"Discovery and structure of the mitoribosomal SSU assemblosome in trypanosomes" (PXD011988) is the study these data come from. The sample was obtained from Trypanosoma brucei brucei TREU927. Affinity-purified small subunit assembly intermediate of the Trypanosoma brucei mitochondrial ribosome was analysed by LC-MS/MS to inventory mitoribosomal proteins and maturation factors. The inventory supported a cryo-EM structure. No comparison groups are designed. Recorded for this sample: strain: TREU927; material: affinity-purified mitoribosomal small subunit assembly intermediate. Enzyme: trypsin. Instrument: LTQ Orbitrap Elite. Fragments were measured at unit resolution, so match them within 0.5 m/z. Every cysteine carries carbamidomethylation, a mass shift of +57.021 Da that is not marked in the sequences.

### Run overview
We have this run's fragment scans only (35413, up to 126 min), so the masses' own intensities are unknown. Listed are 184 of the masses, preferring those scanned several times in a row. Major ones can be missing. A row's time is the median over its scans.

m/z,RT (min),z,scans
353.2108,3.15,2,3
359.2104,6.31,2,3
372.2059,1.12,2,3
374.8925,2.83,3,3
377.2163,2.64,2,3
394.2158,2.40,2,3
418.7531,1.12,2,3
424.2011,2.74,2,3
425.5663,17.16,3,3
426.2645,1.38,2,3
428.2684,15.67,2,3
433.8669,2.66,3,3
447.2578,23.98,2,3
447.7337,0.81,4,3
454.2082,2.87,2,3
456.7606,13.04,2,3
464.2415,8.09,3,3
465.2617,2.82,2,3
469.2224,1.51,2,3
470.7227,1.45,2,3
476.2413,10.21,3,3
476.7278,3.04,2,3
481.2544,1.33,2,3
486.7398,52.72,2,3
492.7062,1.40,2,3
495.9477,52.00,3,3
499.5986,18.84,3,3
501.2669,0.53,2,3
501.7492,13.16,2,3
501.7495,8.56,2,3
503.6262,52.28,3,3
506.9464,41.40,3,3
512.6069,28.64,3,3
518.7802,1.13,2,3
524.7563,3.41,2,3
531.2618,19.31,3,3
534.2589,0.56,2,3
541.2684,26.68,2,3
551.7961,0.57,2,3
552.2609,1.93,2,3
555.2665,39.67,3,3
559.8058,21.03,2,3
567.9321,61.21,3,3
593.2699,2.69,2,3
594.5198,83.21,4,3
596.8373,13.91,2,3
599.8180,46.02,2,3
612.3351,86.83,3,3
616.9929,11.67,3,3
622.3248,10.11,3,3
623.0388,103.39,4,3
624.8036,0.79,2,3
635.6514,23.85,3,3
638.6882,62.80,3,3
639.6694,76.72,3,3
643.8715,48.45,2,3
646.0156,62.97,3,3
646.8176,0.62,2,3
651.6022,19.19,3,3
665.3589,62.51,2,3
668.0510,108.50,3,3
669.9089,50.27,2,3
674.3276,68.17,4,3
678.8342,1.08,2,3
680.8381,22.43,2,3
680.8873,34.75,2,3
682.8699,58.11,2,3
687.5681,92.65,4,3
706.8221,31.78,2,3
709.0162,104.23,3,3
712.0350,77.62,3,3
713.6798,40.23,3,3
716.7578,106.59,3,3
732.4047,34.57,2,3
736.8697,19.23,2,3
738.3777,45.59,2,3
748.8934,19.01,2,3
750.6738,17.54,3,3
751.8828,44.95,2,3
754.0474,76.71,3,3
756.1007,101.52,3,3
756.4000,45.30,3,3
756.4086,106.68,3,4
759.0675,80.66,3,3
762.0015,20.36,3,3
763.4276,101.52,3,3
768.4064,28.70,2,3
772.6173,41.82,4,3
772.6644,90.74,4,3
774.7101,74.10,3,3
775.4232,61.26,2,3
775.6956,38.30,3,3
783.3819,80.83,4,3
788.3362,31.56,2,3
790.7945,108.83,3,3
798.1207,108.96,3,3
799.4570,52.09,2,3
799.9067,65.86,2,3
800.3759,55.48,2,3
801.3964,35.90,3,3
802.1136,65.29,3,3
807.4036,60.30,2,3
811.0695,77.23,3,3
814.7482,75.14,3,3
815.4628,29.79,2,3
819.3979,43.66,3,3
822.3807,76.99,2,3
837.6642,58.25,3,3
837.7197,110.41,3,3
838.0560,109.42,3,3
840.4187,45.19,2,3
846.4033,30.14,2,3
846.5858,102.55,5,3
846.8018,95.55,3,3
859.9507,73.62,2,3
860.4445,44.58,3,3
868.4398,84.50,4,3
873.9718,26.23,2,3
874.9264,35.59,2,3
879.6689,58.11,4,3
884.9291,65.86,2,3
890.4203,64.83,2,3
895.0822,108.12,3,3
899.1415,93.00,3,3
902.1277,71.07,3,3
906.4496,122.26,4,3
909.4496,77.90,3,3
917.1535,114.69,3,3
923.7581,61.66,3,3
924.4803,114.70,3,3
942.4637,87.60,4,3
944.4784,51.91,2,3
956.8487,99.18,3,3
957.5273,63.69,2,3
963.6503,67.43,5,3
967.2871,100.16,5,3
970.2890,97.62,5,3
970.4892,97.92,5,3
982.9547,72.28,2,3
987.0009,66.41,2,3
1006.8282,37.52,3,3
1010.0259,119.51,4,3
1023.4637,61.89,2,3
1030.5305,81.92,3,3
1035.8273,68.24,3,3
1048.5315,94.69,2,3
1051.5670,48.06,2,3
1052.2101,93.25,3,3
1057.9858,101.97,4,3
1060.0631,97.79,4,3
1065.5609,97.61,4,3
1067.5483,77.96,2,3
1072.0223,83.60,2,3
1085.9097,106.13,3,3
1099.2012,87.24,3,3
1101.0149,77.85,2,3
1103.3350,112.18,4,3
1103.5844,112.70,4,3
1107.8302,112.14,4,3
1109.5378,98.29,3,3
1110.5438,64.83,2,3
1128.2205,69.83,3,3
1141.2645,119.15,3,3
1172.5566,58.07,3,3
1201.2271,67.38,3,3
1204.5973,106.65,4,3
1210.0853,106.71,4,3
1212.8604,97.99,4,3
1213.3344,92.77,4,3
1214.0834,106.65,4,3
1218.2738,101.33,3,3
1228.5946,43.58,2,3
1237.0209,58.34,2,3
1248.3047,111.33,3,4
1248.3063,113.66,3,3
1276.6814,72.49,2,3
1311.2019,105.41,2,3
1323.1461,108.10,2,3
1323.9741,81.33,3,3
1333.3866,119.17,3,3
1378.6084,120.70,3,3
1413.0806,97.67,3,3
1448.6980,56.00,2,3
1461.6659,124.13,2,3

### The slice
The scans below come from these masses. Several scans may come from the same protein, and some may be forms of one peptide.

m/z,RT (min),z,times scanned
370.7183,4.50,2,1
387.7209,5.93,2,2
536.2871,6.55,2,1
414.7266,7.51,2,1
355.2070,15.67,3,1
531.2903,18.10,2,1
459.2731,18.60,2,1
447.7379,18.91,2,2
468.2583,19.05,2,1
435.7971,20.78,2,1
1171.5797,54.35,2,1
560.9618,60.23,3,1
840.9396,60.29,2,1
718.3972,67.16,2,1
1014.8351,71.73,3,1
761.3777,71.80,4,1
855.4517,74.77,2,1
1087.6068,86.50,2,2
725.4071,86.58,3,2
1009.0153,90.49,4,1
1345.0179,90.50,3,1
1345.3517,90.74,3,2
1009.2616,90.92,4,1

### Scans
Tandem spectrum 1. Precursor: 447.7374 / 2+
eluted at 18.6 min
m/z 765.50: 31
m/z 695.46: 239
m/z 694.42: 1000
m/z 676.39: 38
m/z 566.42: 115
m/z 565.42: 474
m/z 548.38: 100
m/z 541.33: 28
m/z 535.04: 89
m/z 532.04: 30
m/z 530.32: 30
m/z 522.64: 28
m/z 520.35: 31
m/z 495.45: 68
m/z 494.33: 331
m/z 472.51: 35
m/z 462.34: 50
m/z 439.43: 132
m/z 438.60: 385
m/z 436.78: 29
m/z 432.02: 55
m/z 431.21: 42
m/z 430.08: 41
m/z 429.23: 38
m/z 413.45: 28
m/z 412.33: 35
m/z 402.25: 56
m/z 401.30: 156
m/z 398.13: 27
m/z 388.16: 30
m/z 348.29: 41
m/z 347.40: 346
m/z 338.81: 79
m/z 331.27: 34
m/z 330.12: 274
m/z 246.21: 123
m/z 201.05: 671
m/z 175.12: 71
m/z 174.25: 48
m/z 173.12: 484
Peptide: SLEAFTAR - 0.99
Source protein: Enoyl-CoA delta isomerase 1, mitochondrial (Tb04.3M17.150, Q584L4)
Peak assignments:
* 694.42 = y6
* 201.05 = b2
* 173.12 = a2
* 565.42 = y5
* 438.60 = precursor-H2O 2+
* 347.40 = y3
* 494.33 = y4
* 330.12 = b3
* 695.46 = y6 M+1
* 401.30 = b4
* 246.21 = y2
* 566.42 = y5 M+1
* 548.38 = b5
* 175.12 = y1
* 495.45 = y4 M+1
* 402.25 = b4 M+1
* 676.39 = y6-H2O
* 520.35 = a5
* 530.32 = b5-H2O

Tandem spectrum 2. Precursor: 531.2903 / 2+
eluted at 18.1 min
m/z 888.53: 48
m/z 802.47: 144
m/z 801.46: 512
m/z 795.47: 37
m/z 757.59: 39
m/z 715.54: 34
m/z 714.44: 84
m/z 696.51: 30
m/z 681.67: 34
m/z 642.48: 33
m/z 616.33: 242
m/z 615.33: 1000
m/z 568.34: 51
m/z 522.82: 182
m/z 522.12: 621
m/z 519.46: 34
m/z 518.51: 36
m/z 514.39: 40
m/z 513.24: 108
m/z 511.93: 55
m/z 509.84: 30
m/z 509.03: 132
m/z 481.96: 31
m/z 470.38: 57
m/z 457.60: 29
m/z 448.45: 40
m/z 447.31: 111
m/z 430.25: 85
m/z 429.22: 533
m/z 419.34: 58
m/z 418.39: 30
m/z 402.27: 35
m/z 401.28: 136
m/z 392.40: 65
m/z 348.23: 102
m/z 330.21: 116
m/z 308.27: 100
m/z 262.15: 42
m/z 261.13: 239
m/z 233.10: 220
Peptide: FLSVPQQSR - 0.99
Source protein: Enoyl-CoA delta isomerase 1, mitochondrial (Tb04.3M17.150, Q584L4)
Peak assignments:
* 615.33 = y5
* 522.12 = precursor-H2O 2+
* 429.22 = b4-H2O
* 801.46 = y7
* 616.33 = y5 M+1
* 261.13 = b2
* 233.10 = a2
* 802.47 = y7 M+1
* 401.28 = y7 2+
* 330.21 = b3-H2O
* 447.31 = b4
* 348.23 = b3
* 308.27 = y5 2+
* 430.25 = b4-H2O M+1
* 714.44 = y6
* 419.34 = a4
* 262.15 = y2
* 448.45 = b4 M+1
* 715.54 = y6 M+1
* 696.51 = y6-H2O

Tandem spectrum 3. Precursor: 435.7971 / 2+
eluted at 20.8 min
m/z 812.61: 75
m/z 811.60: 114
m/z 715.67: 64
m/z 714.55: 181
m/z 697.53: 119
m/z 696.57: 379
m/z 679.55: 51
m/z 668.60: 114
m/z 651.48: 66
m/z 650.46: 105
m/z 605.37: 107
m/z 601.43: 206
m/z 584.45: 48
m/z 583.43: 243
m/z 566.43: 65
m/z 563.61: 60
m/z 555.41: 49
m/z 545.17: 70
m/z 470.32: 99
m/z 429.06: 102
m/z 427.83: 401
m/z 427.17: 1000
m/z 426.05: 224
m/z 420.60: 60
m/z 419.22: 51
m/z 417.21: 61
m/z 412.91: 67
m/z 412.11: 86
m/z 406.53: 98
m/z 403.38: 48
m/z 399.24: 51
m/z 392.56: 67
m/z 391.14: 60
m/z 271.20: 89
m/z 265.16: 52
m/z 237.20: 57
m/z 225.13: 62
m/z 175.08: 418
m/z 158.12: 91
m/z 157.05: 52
Peptide: RLSLLLR - 0.99
Source protein: Uncharacterized protein (Tb08.28L1.130, Q57YZ6)
Peak assignments:
* 427.17 = precursor-H2O 2+
* 175.08 = y1
* 696.57 = b6
* 583.43 = b5
* 601.43 = y5
* 714.55 = y6
* 470.32 = b4
* 158.12 = y1-NH3
* 271.20 = y2-NH3
* 566.43 = b5-NH3
* 715.67 = y6 M+1
* 157.05 = y1-H2O
* 679.55 = b6-NH3
* 555.41 = a5

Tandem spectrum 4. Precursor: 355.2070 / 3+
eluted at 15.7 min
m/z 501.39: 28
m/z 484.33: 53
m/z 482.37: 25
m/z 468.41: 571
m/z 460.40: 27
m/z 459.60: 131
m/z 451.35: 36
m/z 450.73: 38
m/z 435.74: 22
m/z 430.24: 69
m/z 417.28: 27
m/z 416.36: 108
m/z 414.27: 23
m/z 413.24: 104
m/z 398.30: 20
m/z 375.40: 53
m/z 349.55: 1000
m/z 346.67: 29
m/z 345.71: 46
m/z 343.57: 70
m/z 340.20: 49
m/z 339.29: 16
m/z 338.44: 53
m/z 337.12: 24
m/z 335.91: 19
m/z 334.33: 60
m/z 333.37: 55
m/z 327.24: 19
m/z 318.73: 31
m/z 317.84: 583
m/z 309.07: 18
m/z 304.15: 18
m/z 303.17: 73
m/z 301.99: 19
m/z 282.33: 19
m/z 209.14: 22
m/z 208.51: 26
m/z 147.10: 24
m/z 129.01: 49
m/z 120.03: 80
Peptide: KWDAFLRK - 0.99
Source protein: Uncharacterized protein (Tb08.28L1.130, Q57YZ6)
Peak assignments:
* 349.55 = precursor-H2O 3+
* 317.84 = y5 2+
* 468.41 = y7 2+
* 459.60 = b7 2+ or y7-H2O 2+
* 416.36 = y3
* 413.24 = b3-NH3
* 120.03 = imm. F
* 303.17 = y2
* 430.24 = b3
* 375.40 = y6 2+
* 501.39 = b4
* 417.28 = y3 M+1
* 147.10 = y1
* 414.27 = b3-NH3 M+1

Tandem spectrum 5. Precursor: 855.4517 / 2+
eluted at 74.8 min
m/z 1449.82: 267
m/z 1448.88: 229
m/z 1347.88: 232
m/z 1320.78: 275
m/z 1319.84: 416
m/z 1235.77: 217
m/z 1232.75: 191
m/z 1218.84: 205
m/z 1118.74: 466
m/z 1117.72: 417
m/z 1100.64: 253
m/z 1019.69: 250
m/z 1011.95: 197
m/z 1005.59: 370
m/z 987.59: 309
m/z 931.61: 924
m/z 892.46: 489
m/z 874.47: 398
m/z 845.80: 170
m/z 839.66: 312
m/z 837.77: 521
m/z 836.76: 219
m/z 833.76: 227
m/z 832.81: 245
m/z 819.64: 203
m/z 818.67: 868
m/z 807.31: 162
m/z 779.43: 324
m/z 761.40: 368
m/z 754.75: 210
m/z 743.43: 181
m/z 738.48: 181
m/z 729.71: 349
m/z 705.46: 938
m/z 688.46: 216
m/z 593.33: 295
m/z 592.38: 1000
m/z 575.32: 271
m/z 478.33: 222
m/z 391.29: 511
Peptide: SFQETWLILNSFPK - 0.99
Source protein: Enoyl-CoA delta isomerase 1, mitochondrial (Tb04.3M17.150, Q584L4)
Peak assignments:
* 592.38 = y5
* 705.46 = y6
* 931.61 = y8
* 818.67 = y7
* 391.29 = y3
* 892.46 = b7
* 1118.74 = b9
* 1117.72 = y9
* 1319.84 = b11
* 874.47 = b7-H2O
* 1005.59 = b8
* 761.40 = b6-H2O
* 779.43 = b6
* 987.59 = b8-H2O
* 593.33 = b5
* 1320.78 = b11 M+1
* 575.32 = b5-H2O or y5-NH3
* 1449.82 = b12-NH3
* 1100.64 = b9-H2O or y9-NH3
* 1347.88 = y11
* 1448.88 = b12-H2O
* 478.33 = y4
* 688.46 = y6-NH3
* 1218.84 = y10
* 819.64 = y7 M+1
* 1232.75 = b10
* 738.48 = y12 2+

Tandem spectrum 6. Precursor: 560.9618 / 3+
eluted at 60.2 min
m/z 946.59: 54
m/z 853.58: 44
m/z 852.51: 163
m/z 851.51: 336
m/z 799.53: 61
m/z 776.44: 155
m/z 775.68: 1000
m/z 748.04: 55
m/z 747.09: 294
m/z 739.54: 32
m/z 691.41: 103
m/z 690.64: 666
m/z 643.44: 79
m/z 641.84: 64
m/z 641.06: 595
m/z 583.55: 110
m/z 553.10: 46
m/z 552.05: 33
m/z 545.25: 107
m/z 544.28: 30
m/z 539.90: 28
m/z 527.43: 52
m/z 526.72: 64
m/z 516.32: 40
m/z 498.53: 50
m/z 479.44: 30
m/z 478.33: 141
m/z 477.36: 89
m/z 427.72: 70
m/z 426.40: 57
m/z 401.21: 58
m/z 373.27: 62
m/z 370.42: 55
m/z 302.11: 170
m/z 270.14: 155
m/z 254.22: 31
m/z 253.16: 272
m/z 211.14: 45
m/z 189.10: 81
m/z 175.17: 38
Peptide: MGLVDLVVDGEHQLR - 0.99
Source protein: Enoyl-CoA delta isomerase 1, mitochondrial (Tb04.3M17.150, Q584L4)
Peak assignments:
* 775.68 = y14 2+
* 690.64 = y12 2+
* 641.06 = y11 2+
* 747.09 = y13 2+
* 302.11 = b3
* 270.14 = y2-H2O
* 583.55 = y10 2+
* 477.36 = y8 2+
* 189.10 = b2
* 526.72 = y9 2+
* 401.21 = b4
* 370.42 = y6 2+
* 516.32 = b5
* 175.17 = y1
* 739.54 = y6

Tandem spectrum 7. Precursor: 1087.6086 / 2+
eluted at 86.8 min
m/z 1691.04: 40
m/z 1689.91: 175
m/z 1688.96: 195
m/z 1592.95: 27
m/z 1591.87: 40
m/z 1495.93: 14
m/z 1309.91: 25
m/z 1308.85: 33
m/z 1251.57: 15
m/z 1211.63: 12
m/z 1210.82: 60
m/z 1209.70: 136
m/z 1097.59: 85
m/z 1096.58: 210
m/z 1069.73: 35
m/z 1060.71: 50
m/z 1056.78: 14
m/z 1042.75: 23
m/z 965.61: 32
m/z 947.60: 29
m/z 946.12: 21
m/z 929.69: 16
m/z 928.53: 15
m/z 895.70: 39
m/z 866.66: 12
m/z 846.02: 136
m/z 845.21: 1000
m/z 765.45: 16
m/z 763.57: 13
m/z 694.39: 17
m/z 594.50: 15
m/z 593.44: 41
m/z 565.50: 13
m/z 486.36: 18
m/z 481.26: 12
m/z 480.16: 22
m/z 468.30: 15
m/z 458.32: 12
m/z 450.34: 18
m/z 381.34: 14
Peptide: LGITTPPWVIPAYAYVLGSR - 0.99
Source protein: Enoyl-CoA delta isomerase 1, mitochondrial (Tb04.3M17.150, Q584L4)
Peak assignments:
* 845.21 = y15 2+
* 1096.58 = y10
* 1688.96 = y15
* 1689.91 = y15 M+1
* 1209.70 = y11
* 1097.59 = y10 M+1
* 1210.82 = y11 M+1
* 1060.71 = b10-H2O
* 1591.87 = y14
* 895.70 = y16 2+
* 1308.85 = y12
* 965.61 = b9
* 947.60 = b9-H2O
* 1592.95 = y14 M+1
* 1309.91 = y12 M+1
* 946.12 = y17 2+
* 486.36 = b5
* 694.39 = y6
* 765.45 = y7
* 468.30 = b5-H2O
* 928.53 = y8

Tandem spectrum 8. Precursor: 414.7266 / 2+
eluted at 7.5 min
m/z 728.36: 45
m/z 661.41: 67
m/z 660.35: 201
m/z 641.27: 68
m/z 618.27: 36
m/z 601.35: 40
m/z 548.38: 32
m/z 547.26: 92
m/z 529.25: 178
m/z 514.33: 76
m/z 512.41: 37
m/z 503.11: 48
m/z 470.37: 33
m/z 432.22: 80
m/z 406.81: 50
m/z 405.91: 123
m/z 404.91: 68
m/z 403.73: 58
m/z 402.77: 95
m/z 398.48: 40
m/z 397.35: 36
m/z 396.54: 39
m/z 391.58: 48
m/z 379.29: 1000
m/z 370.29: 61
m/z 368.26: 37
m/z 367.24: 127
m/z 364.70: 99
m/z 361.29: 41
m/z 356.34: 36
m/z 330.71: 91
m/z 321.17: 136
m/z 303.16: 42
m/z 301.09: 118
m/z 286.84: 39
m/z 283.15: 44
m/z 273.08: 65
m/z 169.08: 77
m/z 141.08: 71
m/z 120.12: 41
Peptide: APIDDAVK - 0.99
Source protein: Uncharacterized protein (Tb08.28L1.130, Q57YZ6)
Peak assignments:
* 379.29 = y7 2+
* 660.35 = y6
* 529.25 = y5-H2O
* 405.91 = precursor-H2O 2+
* 547.26 = y5
* 330.71 = y6 2+
* 432.22 = y4
* 169.08 = b2
* 141.08 = a2
* 661.41 = y6 M+1
* 512.41 = b5
* 548.38 = y5 M+1

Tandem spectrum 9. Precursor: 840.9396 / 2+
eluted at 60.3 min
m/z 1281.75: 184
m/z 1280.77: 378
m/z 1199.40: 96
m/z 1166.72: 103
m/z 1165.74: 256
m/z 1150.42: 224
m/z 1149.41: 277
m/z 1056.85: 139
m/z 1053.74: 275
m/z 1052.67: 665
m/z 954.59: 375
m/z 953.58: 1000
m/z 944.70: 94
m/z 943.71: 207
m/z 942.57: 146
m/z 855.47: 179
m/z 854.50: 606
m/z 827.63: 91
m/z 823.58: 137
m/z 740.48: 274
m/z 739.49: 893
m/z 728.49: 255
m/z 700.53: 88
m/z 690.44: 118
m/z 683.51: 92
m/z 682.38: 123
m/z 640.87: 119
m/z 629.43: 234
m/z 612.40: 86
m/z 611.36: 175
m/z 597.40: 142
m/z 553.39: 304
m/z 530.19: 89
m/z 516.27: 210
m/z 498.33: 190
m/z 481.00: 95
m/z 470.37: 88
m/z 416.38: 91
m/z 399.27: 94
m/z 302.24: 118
Same neutral mass as scan 6, at another charge and at about the same time. The peaks in common include that scan's b3, b5, y6, y11 2+ and y12 2+.
Peptide: MGLVDLVVDGEHQLR - 0.99
Source protein: Enoyl-CoA delta isomerase 1, mitochondrial (Tb04.3M17.150, Q584L4)
Peak assignments:
* 953.58 = y8
* 739.49 = y6
* 1052.67 = y9
* 854.50 = y7
* 1280.77 = y11
* 954.59 = y8 M+1
* 553.39 = y4
* 1053.74 = y9 M+1
* 740.48 = y6 M+1
* 1165.74 = y10
* 728.49 = b7
* 629.43 = b6
* 516.27 = b5
* 498.33 = b5-H2O
* 1281.75 = y11 M+1
* 855.47 = y7 M+1
* 611.36 = b6-H2O
* 942.57 = b9
* 682.38 = y5
* 640.87 = y11 2+
* 302.24 = b3
* 690.44 = y12 2+
* 1166.72 = y10 M+1
* 399.27 = y3-NH3
* 416.38 = y3
* 827.63 = b8
* 700.53 = a7
* 612.40 = b6-H2O M+1

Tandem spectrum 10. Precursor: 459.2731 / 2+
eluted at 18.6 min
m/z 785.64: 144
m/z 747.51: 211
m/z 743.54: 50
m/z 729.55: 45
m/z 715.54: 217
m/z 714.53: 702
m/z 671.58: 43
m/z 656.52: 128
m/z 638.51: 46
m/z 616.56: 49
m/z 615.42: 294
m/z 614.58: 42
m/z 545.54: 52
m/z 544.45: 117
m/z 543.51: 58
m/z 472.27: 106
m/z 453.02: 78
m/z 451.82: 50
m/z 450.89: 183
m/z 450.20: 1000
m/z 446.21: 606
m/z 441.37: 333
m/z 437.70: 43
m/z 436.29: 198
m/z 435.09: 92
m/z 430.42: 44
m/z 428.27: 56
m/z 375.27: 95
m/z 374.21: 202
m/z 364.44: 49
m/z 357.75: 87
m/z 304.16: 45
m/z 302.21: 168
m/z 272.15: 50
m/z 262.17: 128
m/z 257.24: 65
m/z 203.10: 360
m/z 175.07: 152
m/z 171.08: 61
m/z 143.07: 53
Peptide: GITTVALSR - 0.99
Source protein: Enoyl-CoA delta isomerase 1, mitochondrial (Tb04.3M17.150, Q584L4)
Peak assignments:
* 450.20 = precursor-H2O 2+
* 446.21 = y4
* 747.51 = y7
* 374.21 = y7 2+
* 175.07 = y1
* 262.17 = y2
* 656.52 = b7
* 472.27 = b5
* 171.08 = b2
* 543.51 = b6
* 428.27 = y4-H2O
* 143.07 = a2
* 743.54 = b8
* 272.15 = b3
* 638.51 = b7-H2O
* 729.55 = y7-H2O

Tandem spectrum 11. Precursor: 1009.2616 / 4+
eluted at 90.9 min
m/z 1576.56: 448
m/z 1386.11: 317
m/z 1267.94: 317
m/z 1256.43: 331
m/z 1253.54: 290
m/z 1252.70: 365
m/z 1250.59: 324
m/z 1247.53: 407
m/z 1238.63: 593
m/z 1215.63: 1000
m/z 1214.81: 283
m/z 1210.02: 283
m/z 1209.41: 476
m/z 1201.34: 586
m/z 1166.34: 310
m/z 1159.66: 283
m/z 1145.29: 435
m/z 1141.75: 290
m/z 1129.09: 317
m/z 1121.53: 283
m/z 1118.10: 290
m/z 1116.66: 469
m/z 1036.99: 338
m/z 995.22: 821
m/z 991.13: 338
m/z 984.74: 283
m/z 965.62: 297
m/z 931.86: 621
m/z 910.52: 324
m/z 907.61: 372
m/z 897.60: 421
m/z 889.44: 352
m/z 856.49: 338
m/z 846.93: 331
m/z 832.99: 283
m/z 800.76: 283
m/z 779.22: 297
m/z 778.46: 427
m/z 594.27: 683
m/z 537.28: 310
Peptide: SFQETWLILN[+0.9840]SFPKPIIGAISGNSPAGGCVLALGCDSR - 0.55; alternatively SFQETWLILNSFPKPIIGAISGNSPAGGCVLALGCDSR as its M+1 isotope - 0.15
Source protein: Enoyl-CoA delta isomerase 1, mitochondrial (Tb04.3M17.150, Q584L4), if the peptide is right
Peak assignments for the first candidate:
* 1215.63 = b10-H2O
* 594.27 = y5
* 1201.34 = b22 2+
* 778.46 = y7
* 889.44 = y18 2+
* 856.49 = y26 3+
* 1036.99 = b18 2+
* 846.93 = b14 2+
* 1129.09 = b20 2+
* 1386.11 = b26 2+
* 537.28 = y4

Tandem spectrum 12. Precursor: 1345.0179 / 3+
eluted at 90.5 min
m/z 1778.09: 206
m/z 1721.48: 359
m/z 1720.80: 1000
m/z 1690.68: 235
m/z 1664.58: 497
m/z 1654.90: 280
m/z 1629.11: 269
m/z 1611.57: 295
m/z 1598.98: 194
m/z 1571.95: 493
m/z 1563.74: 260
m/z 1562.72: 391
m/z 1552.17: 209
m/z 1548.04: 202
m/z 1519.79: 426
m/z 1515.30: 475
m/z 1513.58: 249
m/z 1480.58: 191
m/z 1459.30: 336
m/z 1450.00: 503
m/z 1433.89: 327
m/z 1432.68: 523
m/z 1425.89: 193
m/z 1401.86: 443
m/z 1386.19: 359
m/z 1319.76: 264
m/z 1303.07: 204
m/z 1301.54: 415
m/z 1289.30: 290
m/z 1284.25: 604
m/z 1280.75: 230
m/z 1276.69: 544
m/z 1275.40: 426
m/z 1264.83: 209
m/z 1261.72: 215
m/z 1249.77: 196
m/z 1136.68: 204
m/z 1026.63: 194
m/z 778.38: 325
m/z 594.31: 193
Peptide: SFQETWLILNSFPKPIIGAISGNSPAGGCVLALGCDSR - 0.90
Source protein: Enoyl-CoA delta isomerase 1, mitochondrial (Tb04.3M17.150, Q584L4)
Peak assignments:
* 1720.80 = y33 2+ or b33 2+
* 1284.25 = y26 2+
* 1432.68 = y14
* 1519.79 = y15
* 1301.54 = b24 2+
* 778.38 = y7
* 1654.90 = b32-H2O 2+
* 1319.76 = b11
* 1513.58 = b29-H2O 2+
* 1690.68 = y17
* 1264.83 = y12
* 1778.09 = y18
* 594.31 = y5

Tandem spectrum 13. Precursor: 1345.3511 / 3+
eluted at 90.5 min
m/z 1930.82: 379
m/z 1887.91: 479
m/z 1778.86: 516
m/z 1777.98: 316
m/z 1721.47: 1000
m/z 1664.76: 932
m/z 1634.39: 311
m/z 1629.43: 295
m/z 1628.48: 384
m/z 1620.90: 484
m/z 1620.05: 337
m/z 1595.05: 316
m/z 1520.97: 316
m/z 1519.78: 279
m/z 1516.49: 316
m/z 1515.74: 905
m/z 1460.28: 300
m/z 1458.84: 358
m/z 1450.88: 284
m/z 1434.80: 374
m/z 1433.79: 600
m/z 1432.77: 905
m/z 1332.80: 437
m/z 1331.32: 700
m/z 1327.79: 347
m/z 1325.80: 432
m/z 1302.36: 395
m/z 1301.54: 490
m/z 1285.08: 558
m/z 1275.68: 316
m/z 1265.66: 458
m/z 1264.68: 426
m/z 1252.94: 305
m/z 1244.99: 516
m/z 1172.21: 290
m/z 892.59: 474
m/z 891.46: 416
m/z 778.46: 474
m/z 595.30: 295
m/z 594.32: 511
Compared with scan 12, this peptide measures about 1.00 Da heavier. The peaks in common include that scan's y5, y7, y12, y14 and y15.
Peptide: SFQETWLILNSFPKPIIGAISGN[+0.9840]SPAGGCVLALGCDSR - 0.55; alternatively SFQETWLILN[+0.9840]SFPKPIIGAISGNSPAGGCVLALGCDSR - 0.10
Source protein: Enoyl-CoA delta isomerase 1, mitochondrial (Tb04.3M17.150, Q584L4), if the peptide is right
Peak assignments for the first candidate:
* 1664.76 = b32 2+
* 1432.77 = y14
* 1515.74 = y30 2+
* 1433.79 = y14 M+1
* 1285.08 = y26 2+
* 1778.86 = y18
* 594.32 = y5
* 778.46 = y7
* 892.59 = b7
* 1264.68 = y12
* 891.46 = y8
* 1628.48 = y32 2+
* 1930.82 = b37 2+
* 1458.84 = y29 2+
* 1520.97 = y15 M+1
* 1172.21 = y24 2+ or b21 2+
* 1519.78 = y15

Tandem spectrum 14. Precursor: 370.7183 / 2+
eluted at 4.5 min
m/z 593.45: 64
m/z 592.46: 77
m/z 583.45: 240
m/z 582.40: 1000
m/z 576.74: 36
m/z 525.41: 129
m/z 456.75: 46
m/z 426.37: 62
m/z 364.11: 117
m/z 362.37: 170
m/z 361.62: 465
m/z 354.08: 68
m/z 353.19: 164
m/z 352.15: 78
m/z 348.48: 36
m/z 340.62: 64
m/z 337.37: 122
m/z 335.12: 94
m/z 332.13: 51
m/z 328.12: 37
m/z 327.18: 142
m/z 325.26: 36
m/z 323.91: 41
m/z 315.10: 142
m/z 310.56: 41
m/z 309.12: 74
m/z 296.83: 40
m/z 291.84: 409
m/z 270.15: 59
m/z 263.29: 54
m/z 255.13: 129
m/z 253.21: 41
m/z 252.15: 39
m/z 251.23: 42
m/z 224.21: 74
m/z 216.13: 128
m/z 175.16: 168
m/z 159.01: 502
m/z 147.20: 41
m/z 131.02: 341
Peptide: SAGPLPAK - 0.99
Source protein: Uncharacterized protein (Tb08.28L1.130, Q57YZ6)
Peak assignments:
* 582.40 = y6
* 159.01 = b2
* 361.62 = precursor-H2O 2+
* 291.84 = y6 2+
* 131.02 = a2
* 583.45 = y6 M+1
* 327.18 = y7 2+
* 315.10 = y3
* 525.41 = y5
* 216.13 = b3
* 426.37 = b5
* 147.20 = y1

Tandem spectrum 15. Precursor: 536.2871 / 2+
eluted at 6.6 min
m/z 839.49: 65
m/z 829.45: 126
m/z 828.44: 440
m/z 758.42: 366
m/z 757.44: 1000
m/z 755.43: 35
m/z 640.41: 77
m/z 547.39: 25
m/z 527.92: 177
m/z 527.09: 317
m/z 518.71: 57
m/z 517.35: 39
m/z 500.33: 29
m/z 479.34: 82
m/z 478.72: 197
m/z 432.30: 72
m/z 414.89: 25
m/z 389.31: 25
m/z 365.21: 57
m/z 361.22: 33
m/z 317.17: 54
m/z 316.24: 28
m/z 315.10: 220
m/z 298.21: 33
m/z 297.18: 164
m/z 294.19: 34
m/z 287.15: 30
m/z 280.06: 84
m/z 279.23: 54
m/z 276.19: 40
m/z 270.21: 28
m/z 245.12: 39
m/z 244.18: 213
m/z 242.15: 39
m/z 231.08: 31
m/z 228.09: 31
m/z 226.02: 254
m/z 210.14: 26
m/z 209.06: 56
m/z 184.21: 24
Relative to scan 8, this peptide measures about 243.12 Da heavier. The peaks in common include scan 8's y4 and y5. Moved by the same mass: scan 8's b5 to 755.43 (b7 here).
Peptide: DKAPIDDAVK - 0.99
Source protein: Uncharacterized protein (Tb08.28L1.130, Q57YZ6)
Peak assignments:
* 757.44 = y7
* 828.44 = y8
* 758.42 = y7 M+1
* 527.09 = precursor-H2O 2+
* 226.02 = b2-H2O
* 315.10 = b3
* 244.18 = b2
* 478.72 = y9 2+
* 297.18 = b3-H2O
* 829.45 = y8 M+1
* 640.41 = b6
* 432.30 = y4
* 317.17 = y3
* 755.43 = b7
* 287.15 = a3
* 547.39 = y5
* 414.89 = y8 2+

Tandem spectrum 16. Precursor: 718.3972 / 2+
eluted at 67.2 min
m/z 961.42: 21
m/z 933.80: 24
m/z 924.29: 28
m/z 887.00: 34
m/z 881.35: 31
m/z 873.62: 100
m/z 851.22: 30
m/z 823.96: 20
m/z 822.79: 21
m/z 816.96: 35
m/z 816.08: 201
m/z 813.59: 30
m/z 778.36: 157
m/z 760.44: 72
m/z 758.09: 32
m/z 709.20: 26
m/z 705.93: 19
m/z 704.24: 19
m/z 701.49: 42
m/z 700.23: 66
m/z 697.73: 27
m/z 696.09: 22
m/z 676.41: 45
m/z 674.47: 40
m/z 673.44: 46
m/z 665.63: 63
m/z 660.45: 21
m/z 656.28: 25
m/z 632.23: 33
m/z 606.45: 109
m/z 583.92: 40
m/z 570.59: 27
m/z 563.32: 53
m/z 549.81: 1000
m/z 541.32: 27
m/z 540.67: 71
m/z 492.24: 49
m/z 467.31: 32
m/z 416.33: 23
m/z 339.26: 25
Peptide: [-17.0265]-QLLPGALQDTLQR - 0.99
Source protein: Uncharacterized protein (Tb08.28L1.130, Q57YZ6)
Peak assignments:
* 549.81 = y10 2+
* 606.45 = y11 2+
* 873.62 = y7
* 760.44 = y6
* 563.32 = b6
* 492.24 = b5
* 676.41 = b7
* 632.23 = y5
* 416.33 = y3

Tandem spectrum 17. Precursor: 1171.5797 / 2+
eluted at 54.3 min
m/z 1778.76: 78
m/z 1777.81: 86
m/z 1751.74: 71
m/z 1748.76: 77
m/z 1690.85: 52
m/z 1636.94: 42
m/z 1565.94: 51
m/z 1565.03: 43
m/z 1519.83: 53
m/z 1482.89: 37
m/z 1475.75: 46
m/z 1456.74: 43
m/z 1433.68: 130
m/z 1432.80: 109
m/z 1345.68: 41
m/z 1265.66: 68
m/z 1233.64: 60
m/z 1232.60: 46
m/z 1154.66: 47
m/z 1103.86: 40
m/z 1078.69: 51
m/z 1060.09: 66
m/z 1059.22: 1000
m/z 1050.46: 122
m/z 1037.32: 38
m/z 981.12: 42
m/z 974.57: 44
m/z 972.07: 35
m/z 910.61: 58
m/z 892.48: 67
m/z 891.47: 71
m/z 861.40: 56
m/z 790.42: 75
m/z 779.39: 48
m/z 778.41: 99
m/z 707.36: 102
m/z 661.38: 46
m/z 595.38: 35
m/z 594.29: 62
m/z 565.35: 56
Against scan 12, the neutral mass is about 1690.89 Da lighter. Recurring here: scan 12's y5, y7, y14, y15, y17 and y18.
Peptide: PIIGAISGNSPAGGCVLALGCDSR - 0.90
Source protein: Enoyl-CoA delta isomerase 1, mitochondrial (Tb04.3M17.150, Q584L4)
Peak assignments:
* 1433.68 = b16-H2O
* 1432.80 = y14
* 707.36 = y6
* 778.41 = y7
* 1777.81 = y18
* 1778.76 = y18 M+1
* 891.47 = y8
* 594.29 = y5
* 910.61 = b10
* 565.35 = b6
* 1519.83 = y15
* 1690.85 = y17
* 1078.69 = b12
* 779.39 = y7 M+1

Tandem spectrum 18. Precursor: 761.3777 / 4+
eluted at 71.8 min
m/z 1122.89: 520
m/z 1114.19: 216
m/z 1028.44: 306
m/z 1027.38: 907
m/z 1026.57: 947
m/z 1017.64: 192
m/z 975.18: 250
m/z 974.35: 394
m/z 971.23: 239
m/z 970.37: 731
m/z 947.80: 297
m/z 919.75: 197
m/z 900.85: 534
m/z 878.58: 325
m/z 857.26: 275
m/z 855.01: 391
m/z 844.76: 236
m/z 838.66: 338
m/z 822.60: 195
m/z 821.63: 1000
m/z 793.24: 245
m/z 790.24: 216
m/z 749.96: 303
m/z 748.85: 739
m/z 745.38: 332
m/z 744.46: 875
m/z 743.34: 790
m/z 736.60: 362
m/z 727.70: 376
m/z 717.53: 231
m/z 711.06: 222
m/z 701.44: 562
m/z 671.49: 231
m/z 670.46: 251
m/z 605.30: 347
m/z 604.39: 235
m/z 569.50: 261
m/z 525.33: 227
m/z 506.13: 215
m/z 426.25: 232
Peptide: AIILTSSIPTVFSAGLDMSEMHNPEPER - 0.90
Source protein: Enoyl-CoA delta isomerase 1, mitochondrial (Tb04.3M17.150, Q584L4)
Peak assignments:
* 821.63 = y14 2+
* 748.85 = y20 3+
* 701.44 = b14 2+
* 900.85 = y16 2+ or b18-H2O 2+
* 1122.89 = y20 2+
* 974.35 = y17 2+
* 878.58 = y7 or b9-H2O
* 857.26 = y15 2+
* 1017.64 = b20 2+

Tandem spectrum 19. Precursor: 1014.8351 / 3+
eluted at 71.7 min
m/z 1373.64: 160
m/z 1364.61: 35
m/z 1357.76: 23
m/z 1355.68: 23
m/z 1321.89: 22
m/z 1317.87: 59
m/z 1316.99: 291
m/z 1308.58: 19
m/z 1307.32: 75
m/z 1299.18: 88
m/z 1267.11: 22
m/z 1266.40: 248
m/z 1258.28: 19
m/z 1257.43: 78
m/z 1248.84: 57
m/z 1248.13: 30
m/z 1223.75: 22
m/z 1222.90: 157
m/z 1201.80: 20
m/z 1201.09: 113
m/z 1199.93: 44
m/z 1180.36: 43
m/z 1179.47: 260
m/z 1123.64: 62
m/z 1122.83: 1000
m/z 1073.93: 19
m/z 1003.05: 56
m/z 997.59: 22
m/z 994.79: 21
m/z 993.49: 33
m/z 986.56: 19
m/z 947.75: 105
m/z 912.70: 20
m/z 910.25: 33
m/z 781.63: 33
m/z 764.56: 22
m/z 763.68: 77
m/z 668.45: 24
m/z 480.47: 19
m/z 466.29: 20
Peptide: AIILTSSIPTVFSAGLDMSEMHNPEPER - 0.90
Source protein: Enoyl-CoA delta isomerase 1, mitochondrial (Tb04.3M17.150, Q584L4)
Peak assignments:
* 1122.83 = y20 2+
* 1316.99 = y24 2+
* 1179.47 = y21 2+
* 1266.40 = y23 2+
* 1373.64 = y25 2+
* 1222.90 = y22 2+
* 947.75 = y26-H2O 3+
* 1248.13 = b24-H2O 2+
* 668.45 = b7-H2O
* 1321.89 = b25 2+
* 997.59 = b10

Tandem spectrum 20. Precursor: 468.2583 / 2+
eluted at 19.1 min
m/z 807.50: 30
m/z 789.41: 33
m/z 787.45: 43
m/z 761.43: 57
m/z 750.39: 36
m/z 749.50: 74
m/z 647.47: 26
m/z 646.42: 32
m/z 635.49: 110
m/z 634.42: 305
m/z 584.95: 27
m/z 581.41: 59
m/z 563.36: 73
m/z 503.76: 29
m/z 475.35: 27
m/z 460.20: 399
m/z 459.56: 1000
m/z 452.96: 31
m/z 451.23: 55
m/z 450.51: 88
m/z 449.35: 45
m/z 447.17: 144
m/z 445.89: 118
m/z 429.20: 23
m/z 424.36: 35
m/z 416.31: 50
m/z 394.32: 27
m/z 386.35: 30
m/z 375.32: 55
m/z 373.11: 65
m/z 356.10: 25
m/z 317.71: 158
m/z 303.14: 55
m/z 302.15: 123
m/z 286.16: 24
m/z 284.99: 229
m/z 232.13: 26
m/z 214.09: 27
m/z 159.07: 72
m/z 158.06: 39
Compared with scan 4, the neutral mass is about 128.10 Da lighter. Shared peaks include that scan's y3, y5 2+ and y6 2+. Moved by the same mass: that scan's b3 to 302.15 (b2 here), b4 to 373.11 (b3 here).
Peptide: WDAFLRK - 0.99
Source protein: Uncharacterized protein (Tb08.28L1.130, Q57YZ6)
Peak assignments:
* 459.56 = precursor-H2O 2+
* 460.20 = precursor-NH3 2+
* 634.42 = y5
* 317.71 = y5 2+
* 302.15 = b2
* 635.49 = y5 M+1
* 749.50 = y6
* 563.36 = y4
* 373.11 = b3
* 761.43 = a6
* 375.32 = y6 2+
* 416.31 = y3
* 750.39 = y6 M+1
* 789.41 = b6

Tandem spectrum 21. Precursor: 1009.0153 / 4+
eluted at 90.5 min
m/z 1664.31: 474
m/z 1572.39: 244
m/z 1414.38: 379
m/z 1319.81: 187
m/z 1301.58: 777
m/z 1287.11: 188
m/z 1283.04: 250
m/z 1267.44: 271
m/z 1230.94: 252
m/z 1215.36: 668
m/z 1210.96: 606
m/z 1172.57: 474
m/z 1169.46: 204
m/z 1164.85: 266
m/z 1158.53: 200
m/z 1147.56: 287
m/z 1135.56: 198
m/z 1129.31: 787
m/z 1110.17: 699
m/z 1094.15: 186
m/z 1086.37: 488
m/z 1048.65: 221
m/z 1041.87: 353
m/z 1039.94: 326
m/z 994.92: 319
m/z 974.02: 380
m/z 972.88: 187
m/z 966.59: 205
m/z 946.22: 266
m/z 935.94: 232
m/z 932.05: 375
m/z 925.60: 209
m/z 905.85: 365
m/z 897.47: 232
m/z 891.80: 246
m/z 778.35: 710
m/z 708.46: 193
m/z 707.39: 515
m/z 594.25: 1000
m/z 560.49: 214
Same neutral mass as scan 12, at another charge and at about the same time. Shared peaks include scan 12's b11, b24 2+, y5 and y7.
Peptide: SFQETWLILNSFPKPIIGAISGNSPAGGCVLALGCDSR - 0.90
Source protein: Enoyl-CoA delta isomerase 1, mitochondrial (Tb04.3M17.150, Q584L4)
Peak assignments:
* 594.25 = y5
* 1301.58 = b24 2+
* 778.35 = y7
* 707.39 = y6
* 1172.57 = b21 2+
* 1664.31 = b32 2+
* 905.85 = y27 3+
* 1267.44 = y36 3+
* 946.22 = y19 2+
* 708.46 = y6 M+1
* 1319.81 = b11

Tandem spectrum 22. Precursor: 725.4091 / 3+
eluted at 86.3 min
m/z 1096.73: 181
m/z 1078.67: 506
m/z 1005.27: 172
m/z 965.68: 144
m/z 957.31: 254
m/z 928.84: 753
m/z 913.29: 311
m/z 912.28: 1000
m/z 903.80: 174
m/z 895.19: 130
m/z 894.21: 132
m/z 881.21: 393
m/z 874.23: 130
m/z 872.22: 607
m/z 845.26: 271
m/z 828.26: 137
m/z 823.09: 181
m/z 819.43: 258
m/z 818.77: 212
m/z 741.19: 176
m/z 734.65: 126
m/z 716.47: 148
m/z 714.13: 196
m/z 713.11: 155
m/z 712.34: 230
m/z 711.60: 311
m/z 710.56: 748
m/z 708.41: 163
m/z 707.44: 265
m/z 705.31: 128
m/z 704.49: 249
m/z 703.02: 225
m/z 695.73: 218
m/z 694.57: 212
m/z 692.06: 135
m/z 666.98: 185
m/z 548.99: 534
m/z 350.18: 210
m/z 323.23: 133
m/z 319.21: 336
The same neutral mass as scan 7, in a different charge state and at about the same time. Shared peaks include that scan's b9, y6, y10 and y15 2+.
Peptide: LGITTPPWVIPAYAYVLGSR - 0.90
Source protein: Enoyl-CoA delta isomerase 1, mitochondrial (Tb04.3M17.150, Q584L4)
Peak assignments:
* 928.84 = b17 2+ or y8
* 872.22 = b16 2+
* 548.99 = y10 2+
* 1078.67 = b10
* 319.21 = y3
* 845.26 = y15 2+
* 957.31 = b18 2+
* 694.57 = y6
* 1096.73 = y10
* 741.19 = b14 2+
* 965.68 = b9

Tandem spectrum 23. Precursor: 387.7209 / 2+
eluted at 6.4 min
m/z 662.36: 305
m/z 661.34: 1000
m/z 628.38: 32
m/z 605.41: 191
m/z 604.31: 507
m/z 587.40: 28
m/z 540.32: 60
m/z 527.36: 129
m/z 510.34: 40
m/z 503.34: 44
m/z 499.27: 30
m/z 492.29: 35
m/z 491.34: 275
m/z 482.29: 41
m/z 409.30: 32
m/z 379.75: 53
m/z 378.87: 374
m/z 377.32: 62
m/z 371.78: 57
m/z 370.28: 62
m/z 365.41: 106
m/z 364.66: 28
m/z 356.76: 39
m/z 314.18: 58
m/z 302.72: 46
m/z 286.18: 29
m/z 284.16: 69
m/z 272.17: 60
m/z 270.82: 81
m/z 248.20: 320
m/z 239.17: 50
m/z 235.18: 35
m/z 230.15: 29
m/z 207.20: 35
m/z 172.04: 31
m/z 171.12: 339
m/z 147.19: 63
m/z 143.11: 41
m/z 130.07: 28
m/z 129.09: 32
Peptide: IGLNETK - 0.99
Source protein: Enoyl-CoA delta isomerase 1, mitochondrial (Tb04.3M17.150, Q584L4)
Peak assignments:
* 661.34 = y6
* 604.31 = y5
* 378.87 = precursor-H2O 2+
* 171.12 = b2
* 248.20 = y2
* 662.36 = y6 M+1
* 491.34 = y4
* 605.41 = y5 M+1
* 527.36 = b5
* 284.16 = b3
* 147.19 = y1
* 370.28 = a4
* 377.32 = y3
* 302.72 = y5 2+
* 143.11 = a2
* 510.34 = b5-NH3
* 492.29 = y4 M+1
* 129.09 = y1-H2O
* 628.38 = b6
* 499.27 = a5
* 230.15 = y2-H2O
* 587.40 = y5-NH3

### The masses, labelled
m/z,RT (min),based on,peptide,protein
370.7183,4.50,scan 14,SAGPLPAK,Tb08.28L1.130
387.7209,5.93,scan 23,IGLNETK,Tb04.3M17.150
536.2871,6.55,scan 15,DKAPIDDAVK,Tb08.28L1.130
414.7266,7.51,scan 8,APIDDAVK,Tb08.28L1.130
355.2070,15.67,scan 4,KWDAFLRK,Tb08.28L1.130
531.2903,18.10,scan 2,FLSVPQQSR,Tb04.3M17.150
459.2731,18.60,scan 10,GITTVALSR,Tb04.3M17.150
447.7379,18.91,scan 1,SLEAFTAR,Tb04.3M17.150
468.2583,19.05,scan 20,WDAFLRK,Tb08.28L1.130
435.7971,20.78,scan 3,RLSLLLR,Tb08.28L1.130
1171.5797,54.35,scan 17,PIIGAISGNSPAGGCVLALGCDSR,Tb04.3M17.150
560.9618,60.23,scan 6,MGLVDLVVDGEHQLR,Tb04.3M17.150
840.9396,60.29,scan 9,MGLVDLVVDGEHQLR,Tb04.3M17.150
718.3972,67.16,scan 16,[-17.0265]-QLLPGALQDTLQR,Tb08.28L1.130
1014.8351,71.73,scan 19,AIILTSSIPTVFSAGLDMSEMHNPEPER,Tb04.3M17.150
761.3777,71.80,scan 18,AIILTSSIPTVFSAGLDMSEMHNPEPER,Tb04.3M17.150
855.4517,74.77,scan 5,SFQETWLILNSFPK,Tb04.3M17.150
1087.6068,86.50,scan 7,LGITTPPWVIPAYAYVLGSR,Tb04.3M17.150
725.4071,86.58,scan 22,LGITTPPWVIPAYAYVLGSR,Tb04.3M17.150
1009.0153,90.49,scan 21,SFQETWLILNSFPKPIIGAISGNSPAGGCVLALGCDSR,Tb04.3M17.150
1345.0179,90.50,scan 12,SFQETWLILNSFPKPIIGAISGNSPAGGCVLALGCDSR,Tb04.3M17.150
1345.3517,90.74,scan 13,SFQETWLILNSFPKPIIGAISGN[+0.9840]SPAGGCVLALGCDSR (uncertain),"Tb04.3M17.150, if the peptide is right"
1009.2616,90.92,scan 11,SFQETWLILN[+0.9840]SFPKPIIGAISGNSPAGGCVLALGCDSR (uncertain),"Tb04.3M17.150, if the peptide is right"

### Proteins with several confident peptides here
- Scans 1, 2, 5, 6, 7, 9, 10, 12, 17, 18, 19, 21, 22 and 23: 10 peptides of Enoyl-CoA delta isomerase 1, mitochondrial (Tb04.3M17.150, Q584L4). These scans cover residues 143-151, 180-207, 214-251, 267-293, 313-327, 337-345 and 385-392 of its 400 residues. Scans 11 and 13 may belong here too.
- Scans 3, 4, 8, 14, 15, 16 and 20: 7 peptides of Uncharacterized protein (Tb08.28L1.130, Q57YZ6). These scans cover residues 692-704, 731-738, 761-768, 770-776 and 780-789 of its 796 residues.